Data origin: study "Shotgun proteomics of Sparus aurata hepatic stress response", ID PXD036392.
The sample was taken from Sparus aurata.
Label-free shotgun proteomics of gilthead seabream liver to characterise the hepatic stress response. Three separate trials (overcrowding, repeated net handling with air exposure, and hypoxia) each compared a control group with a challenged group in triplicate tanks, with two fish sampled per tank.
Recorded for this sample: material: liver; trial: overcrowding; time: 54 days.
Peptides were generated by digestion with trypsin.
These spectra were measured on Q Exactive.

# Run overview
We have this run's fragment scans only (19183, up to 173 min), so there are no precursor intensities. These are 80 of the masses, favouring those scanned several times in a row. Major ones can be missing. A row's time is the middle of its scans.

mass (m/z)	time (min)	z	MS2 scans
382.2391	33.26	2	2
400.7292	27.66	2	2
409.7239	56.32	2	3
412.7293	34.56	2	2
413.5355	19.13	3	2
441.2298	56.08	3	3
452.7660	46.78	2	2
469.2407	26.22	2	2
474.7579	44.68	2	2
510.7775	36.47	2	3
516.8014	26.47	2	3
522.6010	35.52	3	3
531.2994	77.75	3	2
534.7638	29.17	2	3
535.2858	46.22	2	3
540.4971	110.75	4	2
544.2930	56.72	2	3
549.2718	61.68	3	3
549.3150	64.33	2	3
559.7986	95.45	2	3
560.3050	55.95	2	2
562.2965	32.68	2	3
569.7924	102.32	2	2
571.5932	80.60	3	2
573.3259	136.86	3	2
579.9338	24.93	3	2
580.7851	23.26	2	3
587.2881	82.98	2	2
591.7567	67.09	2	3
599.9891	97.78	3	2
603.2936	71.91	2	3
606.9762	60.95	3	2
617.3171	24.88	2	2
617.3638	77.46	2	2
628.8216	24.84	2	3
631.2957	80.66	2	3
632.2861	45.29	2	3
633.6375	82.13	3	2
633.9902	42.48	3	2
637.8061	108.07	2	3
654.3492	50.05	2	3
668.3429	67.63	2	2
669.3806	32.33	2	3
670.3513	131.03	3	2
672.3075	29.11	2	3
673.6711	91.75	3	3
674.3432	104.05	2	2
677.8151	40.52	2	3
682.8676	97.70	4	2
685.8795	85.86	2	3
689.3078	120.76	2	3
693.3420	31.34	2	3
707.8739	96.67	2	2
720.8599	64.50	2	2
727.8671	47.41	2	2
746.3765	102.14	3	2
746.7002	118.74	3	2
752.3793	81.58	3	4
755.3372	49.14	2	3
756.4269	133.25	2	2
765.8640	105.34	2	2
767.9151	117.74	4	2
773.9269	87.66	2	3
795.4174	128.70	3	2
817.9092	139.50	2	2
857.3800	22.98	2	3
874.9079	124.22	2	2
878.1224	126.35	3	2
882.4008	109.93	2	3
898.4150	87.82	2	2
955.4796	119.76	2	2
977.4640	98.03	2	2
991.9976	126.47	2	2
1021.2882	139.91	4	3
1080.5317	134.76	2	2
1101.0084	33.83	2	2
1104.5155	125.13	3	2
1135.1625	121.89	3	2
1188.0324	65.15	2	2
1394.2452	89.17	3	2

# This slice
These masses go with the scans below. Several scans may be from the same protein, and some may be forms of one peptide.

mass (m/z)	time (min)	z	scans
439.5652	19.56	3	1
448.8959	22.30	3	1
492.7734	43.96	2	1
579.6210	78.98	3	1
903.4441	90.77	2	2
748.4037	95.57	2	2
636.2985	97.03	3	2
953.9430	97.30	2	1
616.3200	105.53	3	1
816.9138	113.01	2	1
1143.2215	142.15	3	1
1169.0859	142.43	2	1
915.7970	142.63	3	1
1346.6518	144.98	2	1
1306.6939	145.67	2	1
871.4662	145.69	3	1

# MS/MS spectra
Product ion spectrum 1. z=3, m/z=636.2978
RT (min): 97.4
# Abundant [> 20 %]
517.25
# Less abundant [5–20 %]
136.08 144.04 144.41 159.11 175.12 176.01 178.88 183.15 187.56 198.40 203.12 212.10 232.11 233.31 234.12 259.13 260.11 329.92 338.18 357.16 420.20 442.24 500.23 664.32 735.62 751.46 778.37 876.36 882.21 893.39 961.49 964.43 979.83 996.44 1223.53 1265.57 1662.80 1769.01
Candidates: {"VSPVC(+57.02)VAETADNFPGGMR": "fairly high, 90%"}
Fragment matches:
* 175.12 = y1
* 420.20 = y4
* 517.25 = y5
* 259.13 = y5 2+
* 664.32 = y6
* 778.37 = y7
* 893.39 = y8
* 964.43 = y9
* 1265.57 = y12
* 500.23 = y5-NH3
* 876.36 = y8-NH3
* 159.11 = a2
* 212.10 = int(PGG)
* 232.11 = int(VC(+57.02)-CO)
* 260.11 = int(VC(+57.02))
* 357.16 = int(PVC(+57.02))

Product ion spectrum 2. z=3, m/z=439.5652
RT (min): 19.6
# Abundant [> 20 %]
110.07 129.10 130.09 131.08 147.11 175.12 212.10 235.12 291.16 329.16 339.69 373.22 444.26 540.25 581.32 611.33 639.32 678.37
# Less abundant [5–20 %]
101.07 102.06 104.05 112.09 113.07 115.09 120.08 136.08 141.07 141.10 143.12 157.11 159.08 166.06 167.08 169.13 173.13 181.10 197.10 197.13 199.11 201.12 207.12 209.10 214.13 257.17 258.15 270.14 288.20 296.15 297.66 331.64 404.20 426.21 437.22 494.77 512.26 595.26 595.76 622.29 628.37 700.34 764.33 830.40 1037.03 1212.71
Candidates: {"GRDPNVPHAPTR": "high, 99%"}
Fragment matches:
* 175.12 = y1
* 373.22 = y3
* 444.26 = y4
* 581.32 = y5
* 291.16 = y5 2+
* 678.37 = y6
* 339.69 = y6 2+
* 494.77 = y9 2+
* 214.13 = b2
* 329.16 = b3
* 426.21 = b4
* 540.25 = b5
* 639.32 = b6
* 437.22 = b8 2+
* 157.11 = y1-H2O
* 197.10 = b2-NH3
* 622.29 = b6-NH3
* 512.26 = b10-H2O 2+
* 611.33 = a6
* 169.13 = int(VP-CO)
* 181.10 = int(PT-H2O)
* 197.13 = int(VP)
* 199.11 = int(PT)
* 207.12 = int(PH-CO)
* 209.10 = int(HA)
* 212.10 = int(PN)
* 235.12 = int(PH)
* 270.14 = int(APT)
* 110.07 = Imm-H
* 112.09 = Imm-R-NH3

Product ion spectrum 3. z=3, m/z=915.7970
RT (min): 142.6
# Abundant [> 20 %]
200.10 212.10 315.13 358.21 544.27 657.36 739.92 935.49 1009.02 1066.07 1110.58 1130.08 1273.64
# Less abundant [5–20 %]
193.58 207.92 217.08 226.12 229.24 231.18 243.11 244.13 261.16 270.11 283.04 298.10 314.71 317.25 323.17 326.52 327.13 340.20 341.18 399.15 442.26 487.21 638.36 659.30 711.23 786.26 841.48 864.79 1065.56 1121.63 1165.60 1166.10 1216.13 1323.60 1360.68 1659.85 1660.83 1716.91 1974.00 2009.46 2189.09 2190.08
Candidates: {"AQDTAELFFEDVRLPGDAILGEPNK": "high, 99%"}
Fragment matches:
* 261.16 = y2
* 358.21 = y3
* 244.13 = y4 2+
* 544.27 = y5
* 657.36 = y6
* 841.48 = y8
* 1110.58 = y11
* 739.92 = y14 2+
* 935.49 = y17 2+
* 1009.02 = y18 2+
* 1065.56 = y19 2+
* 1165.60 = y21 2+
* 1216.13 = y22 2+
* 1273.64 = y23 2+
* 200.10 = b2
* 315.13 = b3
* 487.21 = b5
* 340.20 = y3-H2O
* 341.18 = y3-NH3
* 298.10 = b3-NH3
* 399.15 = b4-NH3
* 212.10 = int(PN)
* 217.08 = int(DT)
* 270.11 = int(PGD)
* 1066.07 = y19 2+ isotope
* 1166.10 = y21 2+ isotope

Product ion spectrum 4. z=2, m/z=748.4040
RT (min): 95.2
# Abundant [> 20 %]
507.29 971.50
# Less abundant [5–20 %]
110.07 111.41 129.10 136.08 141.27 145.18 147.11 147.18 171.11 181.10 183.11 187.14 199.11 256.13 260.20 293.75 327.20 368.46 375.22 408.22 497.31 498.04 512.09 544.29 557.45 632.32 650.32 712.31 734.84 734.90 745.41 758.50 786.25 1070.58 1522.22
Candidates: {"GLGPTVPELGAEDLK": "high, 99%"}
Fragment matches:
* 147.11 = y1
* 260.20 = y2
* 375.22 = y3
* 632.32 = y6
* 745.41 = y7
* 971.50 = y9
* 1070.58 = y10
* 171.11 = b2
* 129.10 = y1-H2O
* 408.22 = b5-H2O
* 507.29 = b6-H2O
* 181.10 = int(PT-H2O)
* 199.11 = int(PT)
* 256.13 = int(GPT)

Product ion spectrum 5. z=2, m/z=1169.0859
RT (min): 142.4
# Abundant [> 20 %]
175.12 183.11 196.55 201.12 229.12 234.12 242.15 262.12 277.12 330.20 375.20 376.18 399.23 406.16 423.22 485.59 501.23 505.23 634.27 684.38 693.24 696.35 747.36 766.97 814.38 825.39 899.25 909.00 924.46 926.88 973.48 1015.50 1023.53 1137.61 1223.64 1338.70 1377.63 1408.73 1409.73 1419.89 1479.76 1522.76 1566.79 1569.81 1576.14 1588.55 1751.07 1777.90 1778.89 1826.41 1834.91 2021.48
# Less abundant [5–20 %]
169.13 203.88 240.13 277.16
Candidates: {"NFLQGPNSAANSLVVEMNYLR": "high, 99%"}
Fragment matches:
* 175.12 = y1
* 696.35 = y5
* 825.39 = y6
* 924.46 = y7
* 1023.53 = y8
* 1223.64 = y10
* 1408.73 = y12
* 1479.76 = y13
* 1566.79 = y14
* 1777.90 = y16
* 1834.91 = y17
* 262.12 = b2
* 375.20 = b3
* 973.48 = y18-NH3 2+
* 234.12 = a2
* 1409.73 = y12 isotope

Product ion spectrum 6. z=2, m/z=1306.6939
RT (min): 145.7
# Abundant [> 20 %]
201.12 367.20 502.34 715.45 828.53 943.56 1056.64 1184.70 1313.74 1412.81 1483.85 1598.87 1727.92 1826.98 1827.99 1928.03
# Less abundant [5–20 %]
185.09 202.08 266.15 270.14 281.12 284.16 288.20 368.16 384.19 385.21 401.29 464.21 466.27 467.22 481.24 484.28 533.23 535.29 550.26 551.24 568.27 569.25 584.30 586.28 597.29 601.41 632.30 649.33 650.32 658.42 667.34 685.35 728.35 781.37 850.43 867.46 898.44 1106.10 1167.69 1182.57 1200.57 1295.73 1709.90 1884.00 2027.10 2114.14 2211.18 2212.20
Candidates: {"TVSNPSVTVEDAVEQIDIGGVTLLR": "high, 99%"}
Fragment matches:
* 288.20 = y2
* 401.29 = y3
* 502.34 = y4
* 601.41 = y5
* 658.42 = y6
* 715.45 = y7
* 828.53 = y8
* 943.56 = y9
* 1056.64 = y10
* 1184.70 = y11
* 1313.74 = y12
* 1412.81 = y13
* 1483.85 = y14
* 1598.87 = y15
* 1727.92 = y16
* 1826.98 = y17
* 1928.03 = y18
* 2027.10 = y19
* 2114.14 = y20
* 2211.18 = y21
* 1106.10 = y21 2+
* 201.12 = b2
* 586.28 = b6
* 685.35 = b7
* 1200.57 = b12
* 1295.73 = y12-H2O
* 1709.90 = y16-H2O
* 270.14 = b3-H2O
* 384.19 = b4-H2O
* 481.24 = b5-H2O
* 568.27 = b6-H2O
* 569.25 = b6-NH3
* 667.34 = b7-H2O
* 867.46 = b9-H2O
* 1182.57 = b12-H2O
* 185.09 = int(PS)
* 202.08 = int(SN)
* 266.15 = int(PSV-H2O)
* 284.16 = int(PSV)
* 385.21 = int(PSVT)
* 484.28 = int(PSVTV)
* 1827.99 = y17 isotope
* 2212.20 = y21 isotope

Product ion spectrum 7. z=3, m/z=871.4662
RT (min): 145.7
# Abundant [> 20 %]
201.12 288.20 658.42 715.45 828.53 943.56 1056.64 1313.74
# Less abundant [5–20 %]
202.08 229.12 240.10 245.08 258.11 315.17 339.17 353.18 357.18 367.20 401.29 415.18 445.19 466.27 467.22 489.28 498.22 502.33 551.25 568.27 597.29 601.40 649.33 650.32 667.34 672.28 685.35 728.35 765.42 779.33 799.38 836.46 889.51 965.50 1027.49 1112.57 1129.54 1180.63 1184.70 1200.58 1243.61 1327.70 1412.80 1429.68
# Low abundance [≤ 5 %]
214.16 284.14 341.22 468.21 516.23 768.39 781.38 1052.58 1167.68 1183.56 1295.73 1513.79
Same neutral mass as scan 6, at another charge and at about the same time. The peaks in common include scan 6's y6, y7, y8, y9, y10, y11, y12 and y13.
Candidates: {"TVSNPSVTVEDAVEQIDIGGVTLLR": "high, 99%"}
Fragment matches:
* 288.20 = y2
* 401.29 = y3
* 502.33 = y4
* 601.40 = y5
* 658.42 = y6
* 715.45 = y7
* 828.53 = y8
* 943.56 = y9
* 1056.64 = y10
* 1184.70 = y11
* 1313.74 = y12
* 1412.80 = y13
* 201.12 = b2
* 685.35 = b7
* 1129.54 = b11
* 1200.58 = b12
* 1167.68 = y11-NH3
* 1295.73 = y12-H2O
* 568.27 = b6-H2O
* 667.34 = b7-H2O
* 768.39 = b8-H2O
* 229.12 = int(VE)
* 240.10 = int(EQ-H2O)
* 245.08 = int(ED)
* 258.11 = int(EQ)
* 339.17 = int(VEQ-H2O)
* 357.18 = int(VEQ)
* 415.18 = int(VEDA)
* 445.19 = int(TVED)
Probable co-eluting peptide: SNIDAMFEAYISNLR, charge 2, m/z 872.42; its peaks: b2 202.08, b3 315.17, y4 489.28, y6 765.42, y7 836.46, y8 965.50, y9 1112.57, y10 1243.61, y12 1429.68

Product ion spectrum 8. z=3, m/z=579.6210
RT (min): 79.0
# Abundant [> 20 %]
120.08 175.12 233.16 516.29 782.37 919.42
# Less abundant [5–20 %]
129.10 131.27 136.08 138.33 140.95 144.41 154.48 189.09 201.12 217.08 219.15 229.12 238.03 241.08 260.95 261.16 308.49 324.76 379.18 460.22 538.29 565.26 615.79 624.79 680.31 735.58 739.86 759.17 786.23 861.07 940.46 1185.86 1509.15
Candidates: {"LFVEESIHDEYISR": "fairly high, 90%"}
Fragment matches:
* 175.12 = y1
* 538.29 = y4
* 782.37 = y6
* 919.42 = y7
* 460.22 = y7 2+
* 624.79 = y10 2+
* 261.16 = b2
* 615.79 = y10-H2O 2+
* 680.31 = y11-H2O 2+
* 233.16 = a2
* 189.09 = int(ES-CO)
* 201.12 = int(SI)
* 217.08 = int(ES)
* 229.12 = int(VE)
* 120.08 = Imm-F
* 136.08 = Imm-Y

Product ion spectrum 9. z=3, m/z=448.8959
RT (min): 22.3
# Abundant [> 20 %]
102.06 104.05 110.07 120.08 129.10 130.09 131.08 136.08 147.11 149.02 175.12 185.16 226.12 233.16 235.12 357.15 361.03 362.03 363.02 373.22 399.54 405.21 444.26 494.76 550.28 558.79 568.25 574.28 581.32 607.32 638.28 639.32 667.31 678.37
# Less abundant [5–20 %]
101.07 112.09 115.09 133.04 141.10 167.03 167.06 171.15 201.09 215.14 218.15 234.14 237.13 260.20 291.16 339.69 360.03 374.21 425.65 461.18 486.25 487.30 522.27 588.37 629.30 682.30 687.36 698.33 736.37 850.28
Compared with scan 2, the neutral mass is about 27.99 Da heavier. Shared peaks include that scan's y1, y3, y4, y5, y5 2+, y6 and y6 2+. Moved by the same mass: scan 2's b3 to 357.15, b5 to 568.25, b6 to 667.31.
Candidates: {"(+27.99)-GRDPNVPHAPTR": "medium, 75%"}
Fragment matches:
* 175.12 = y1
* 373.22 = y3
* 444.26 = y4
* 581.32 = y5
* 291.16 = y5 2+
* 678.37 = y6
* 339.69 = y6 2+
* 357.15 = b3
* 568.25 = b5
* 667.31 = b6
* 639.32 = a6
* 110.07 = Imm-H
* 112.09 = Imm-R-NH3

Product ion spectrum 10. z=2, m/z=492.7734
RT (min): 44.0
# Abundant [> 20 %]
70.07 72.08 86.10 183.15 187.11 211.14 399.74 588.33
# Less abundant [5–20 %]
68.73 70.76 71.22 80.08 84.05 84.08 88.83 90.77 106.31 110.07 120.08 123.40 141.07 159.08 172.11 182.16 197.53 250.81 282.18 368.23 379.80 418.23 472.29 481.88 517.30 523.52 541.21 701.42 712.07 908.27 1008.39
Candidates: {"ADPLAVAAEK": "high, 99%"}
Fragment matches:
* 418.23 = y4
* 517.30 = y5
* 588.33 = y6
* 701.42 = y7
* 399.74 = y8 2+
* 159.08 = a2
* 183.15 = int(PL-CO)
* 211.14 = int(PL)
* 282.18 = int(PLA)
* 70.07 = Imm-P
* 72.08 = Imm-V
* 84.05 = Imm-E-H2O
* 84.08 = Imm-K-NH3
* 86.10 = Imm-L/I

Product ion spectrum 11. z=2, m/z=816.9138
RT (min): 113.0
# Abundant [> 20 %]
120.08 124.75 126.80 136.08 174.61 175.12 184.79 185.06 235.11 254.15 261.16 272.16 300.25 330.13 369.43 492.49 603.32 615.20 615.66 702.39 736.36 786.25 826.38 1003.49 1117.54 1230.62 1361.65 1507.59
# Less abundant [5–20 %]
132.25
Candidates: {"ASLMLNWDVSNGVAR": "high, 99%"}
Fragment matches:
* 175.12 = y1
* 603.32 = y6
* 702.39 = y7
* 1003.49 = y9
* 1230.62 = y11
* 1361.65 = y12
* 272.16 = b3
* 1117.54 = b10
* 254.15 = b3-H2O

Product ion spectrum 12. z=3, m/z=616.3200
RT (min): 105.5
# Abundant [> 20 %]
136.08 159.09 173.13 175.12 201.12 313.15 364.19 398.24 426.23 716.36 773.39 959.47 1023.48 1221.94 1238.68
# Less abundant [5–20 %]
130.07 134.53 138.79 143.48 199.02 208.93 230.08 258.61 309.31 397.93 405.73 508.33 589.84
Candidates: {"TVYVPSGALWGGQDIQR": "fairly high, 90%"}
Fragment matches:
* 175.12 = y1
* 716.36 = y6
* 773.39 = y7
* 959.47 = y8
* 201.12 = b2
* 364.19 = b3
* 173.13 = a2
* 313.15 = int(PSGA)
* 426.23 = int(PSGAL)
* 136.08 = Imm-Y
* 159.09 = Imm-W

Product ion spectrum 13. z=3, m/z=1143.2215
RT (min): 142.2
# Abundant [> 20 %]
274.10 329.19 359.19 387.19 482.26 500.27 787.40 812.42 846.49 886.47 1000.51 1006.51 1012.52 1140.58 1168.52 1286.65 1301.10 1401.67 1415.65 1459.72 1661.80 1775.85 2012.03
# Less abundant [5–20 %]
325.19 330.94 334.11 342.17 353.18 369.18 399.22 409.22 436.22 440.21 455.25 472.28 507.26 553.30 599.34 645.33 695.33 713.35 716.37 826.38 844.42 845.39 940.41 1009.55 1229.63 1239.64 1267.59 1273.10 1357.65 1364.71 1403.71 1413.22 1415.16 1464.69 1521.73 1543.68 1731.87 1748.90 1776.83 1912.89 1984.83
Candidates: {"TGDLLVDLGSDQTSLHNPYN(+0.98)GGYYPVQLSFR": "high, 99%"}
Fragment matches:
* 409.22 = y3
* 846.49 = y7
* 1009.55 = y8
* 1229.63 = y10
* 1286.65 = y11
* 1401.67 = y12
* 1661.80 = y14
* 1775.85 = y15
* 1912.89 = y16
* 1301.10 = y23 2+
* 1357.65 = y24 2+
* 1415.16 = y25 2+
* 1464.69 = y26 2+
* 274.10 = b3
* 387.19 = b4
* 500.27 = b5
* 599.34 = b6
* 369.18 = b4-H2O
* 482.26 = b5-H2O
* 359.19 = a4
* 472.28 = a5
* 325.19 = int(PVQ)
* 399.22 = int(GDLL)
* 1415.65 = y25 2+ isotope

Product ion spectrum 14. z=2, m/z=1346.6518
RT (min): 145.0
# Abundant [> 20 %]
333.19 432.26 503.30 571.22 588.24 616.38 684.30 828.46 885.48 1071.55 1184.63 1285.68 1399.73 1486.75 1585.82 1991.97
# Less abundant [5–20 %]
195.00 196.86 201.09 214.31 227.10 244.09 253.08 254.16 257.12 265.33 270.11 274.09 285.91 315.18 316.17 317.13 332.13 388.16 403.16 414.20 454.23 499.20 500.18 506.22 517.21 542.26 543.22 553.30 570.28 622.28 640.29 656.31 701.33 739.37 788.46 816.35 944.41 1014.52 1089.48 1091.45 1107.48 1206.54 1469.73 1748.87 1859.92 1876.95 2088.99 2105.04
Candidates: {"AEMANAIDQYVSNTIGEGPDLAVWK": "high, 99%"}
Fragment matches:
* 333.19 = y2
* 432.26 = y3
* 503.30 = y4
* 616.38 = y5
* 828.46 = y7
* 885.48 = y8
* 1014.52 = y9
* 1071.55 = y10
* 1184.63 = y11
* 1285.68 = y12
* 1399.73 = y13
* 1486.75 = y14
* 1585.82 = y15
* 1748.87 = y16
* 1876.95 = y17
* 1991.97 = y18
* 2105.04 = y19
* 201.09 = b2
* 332.13 = b3
* 403.16 = b4
* 517.21 = b5
* 588.24 = b6
* 701.33 = b7
* 816.35 = b8
* 944.41 = b9
* 1107.48 = b10
* 1206.54 = b11
* 315.18 = y2-H2O
* 316.17 = y2-NH3
* 1469.73 = y14-NH3
* 1859.92 = y17-NH3
* 499.20 = b5-H2O
* 500.18 = b5-NH3
* 571.22 = b6-NH3
* 684.30 = b7-NH3
* 244.09 = int(DQ)
* 257.12 = int(ANA)
* 270.11 = int(GPD)
* 317.13 = int(MAN)
* 388.16 = int(MANA)
* 414.20 = int(NAID)
* 506.22 = int(DQYV)

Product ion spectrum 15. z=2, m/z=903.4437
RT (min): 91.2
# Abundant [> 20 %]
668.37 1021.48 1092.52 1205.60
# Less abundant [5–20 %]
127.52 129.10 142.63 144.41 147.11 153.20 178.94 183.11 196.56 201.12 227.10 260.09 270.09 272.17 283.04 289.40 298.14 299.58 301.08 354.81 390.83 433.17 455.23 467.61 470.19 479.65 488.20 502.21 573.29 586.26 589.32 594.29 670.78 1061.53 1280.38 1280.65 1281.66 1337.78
Candidates: {"EVSDGIIAPGYDEEALK": "fairly high, 90%"}
Fragment matches:
* 147.11 = y1
* 589.32 = y5
* 1021.48 = y9
* 1092.52 = y10
* 1205.60 = y11
* 488.20 = b5
* 129.10 = y1-H2O
* 594.29 = y11-H2O 2+
* 298.14 = b3-H2O
* 470.19 = b5-H2O
* 201.12 = a2
* 260.09 = int(SDG)
* 433.17 = int(PGYD)

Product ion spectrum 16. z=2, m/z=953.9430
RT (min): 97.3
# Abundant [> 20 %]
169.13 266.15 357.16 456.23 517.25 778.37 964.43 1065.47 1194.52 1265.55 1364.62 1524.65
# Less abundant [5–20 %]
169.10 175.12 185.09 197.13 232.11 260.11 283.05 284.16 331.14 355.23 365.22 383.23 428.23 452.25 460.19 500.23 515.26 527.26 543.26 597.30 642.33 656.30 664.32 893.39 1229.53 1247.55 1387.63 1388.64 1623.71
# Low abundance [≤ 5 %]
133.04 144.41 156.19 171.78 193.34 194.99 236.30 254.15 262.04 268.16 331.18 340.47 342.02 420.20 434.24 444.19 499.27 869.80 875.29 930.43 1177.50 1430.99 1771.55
Same neutral mass as scan 1, in a different charge state and at about the same time. Shared peaks include that scan's y1, y4, y5, y6, y7, y8, y9 and y12.
Candidates: {"VSPVC(+57.02)VAETADNFPGGMR": "high, 99%"}
Fragment matches:
* 175.12 = y1
* 420.20 = y4
* 517.25 = y5
* 664.32 = y6
* 778.37 = y7
* 893.39 = y8
* 964.43 = y9
* 1065.47 = y10
* 1194.52 = y11
* 1265.55 = y12
* 1364.62 = y13
* 1524.65 = y14
* 1623.71 = y15
* 284.16 = b3
* 383.23 = b4
* 543.26 = b5
* 642.33 = b6
* 500.23 = y5-NH3
* 1177.50 = y11-NH3
* 1247.55 = y12-H2O
* 169.10 = b2-H2O
* 266.15 = b3-H2O
* 365.22 = b4-H2O
* 355.23 = a4
* 515.26 = a5
* 169.13 = int(PV-CO)
* 185.09 = int(SP)
* 197.13 = int(PV)
* 232.11 = int(VC(+57.02)-CO)
* 260.11 = int(VC(+57.02))
* 331.14 = int(C(+57.02)VA)
* 357.16 = int(PVC(+57.02))
* 444.19 = int(SPVC(+57.02))
* 456.23 = int(PVC(+57.02)V)
* 460.19 = int(C(+57.02)VAE)
* 527.26 = int(PVC(+57.02)VA)
* 656.30 = int(PVC(+57.02)VAE)
* 133.04 = Imm-C(cam)

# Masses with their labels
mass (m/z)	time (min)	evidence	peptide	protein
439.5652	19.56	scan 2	GRDPNVPHAPTR	UROC1
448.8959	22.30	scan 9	(+27.99)-GRDPNVPHAPTR (uncertain)	UROC1, if the peptide is right
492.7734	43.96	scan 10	ADPLAVAAEK	ALDH1L2
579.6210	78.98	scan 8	LFVEESIHDEYISR	ALDH1L2
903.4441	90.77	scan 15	EVSDGIIAPGYDEEALK	ATIC
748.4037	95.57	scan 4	GLGPTVPELGAEDLK	ISOC2
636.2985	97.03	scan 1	VSPVC(+57.02)VAETADNFPGGMR	CTRB2
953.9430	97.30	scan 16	VSPVC(+57.02)VAETADNFPGGMR	CTRB2
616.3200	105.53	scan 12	TVYVPSGALWGGQDIQR	aspdh
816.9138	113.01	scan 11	ASLMLNWDVSNGVAR	UROC1
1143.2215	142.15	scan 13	TGDLLVDLGSDQTSLHNPYN(+0.98)GGYYPVQLSFR	UROC1
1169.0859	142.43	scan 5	NFLQGPNSAANSLVVEMNYLR	C-type lectin domain family 4 member M-like (A0A671U6R0)
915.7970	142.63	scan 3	AQDTAELFFEDVRLPGDAILGEPNK	ACADL
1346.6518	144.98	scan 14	AEMANAIDQYVSNTIGEGPDLAVWK	ATIC
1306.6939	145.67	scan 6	TVSNPSVTVEDAVEQIDIGGVTLLR	ATIC
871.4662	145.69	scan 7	TVSNPSVTVEDAVEQIDIGGVTLLR	ATIC

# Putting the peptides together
- Scans 2, 11 and 13: 3 peptides of Urocanate hydratase (UROC1, A0A671VXR9). These scans cover residues 21-32, 348-378 and 634-648 of its 691 residues. Scan 9 may belong here too.
- Scans 6, 7, 14 and 15: 3 peptides of Bifunctional purine biosynthesis protein ATIC (ATIC, A0A671WYC6). These scans cover residues 109-133, 336-352 and 484-508 of its 591 residues.
- Scans 8 and 10: 2 peptides of 10-formyltetrahydrofolate dehydrogenase (ALDH1L2, A0A671WGF7). These scans cover residues 61-70 and 734-747 of its 923 residues.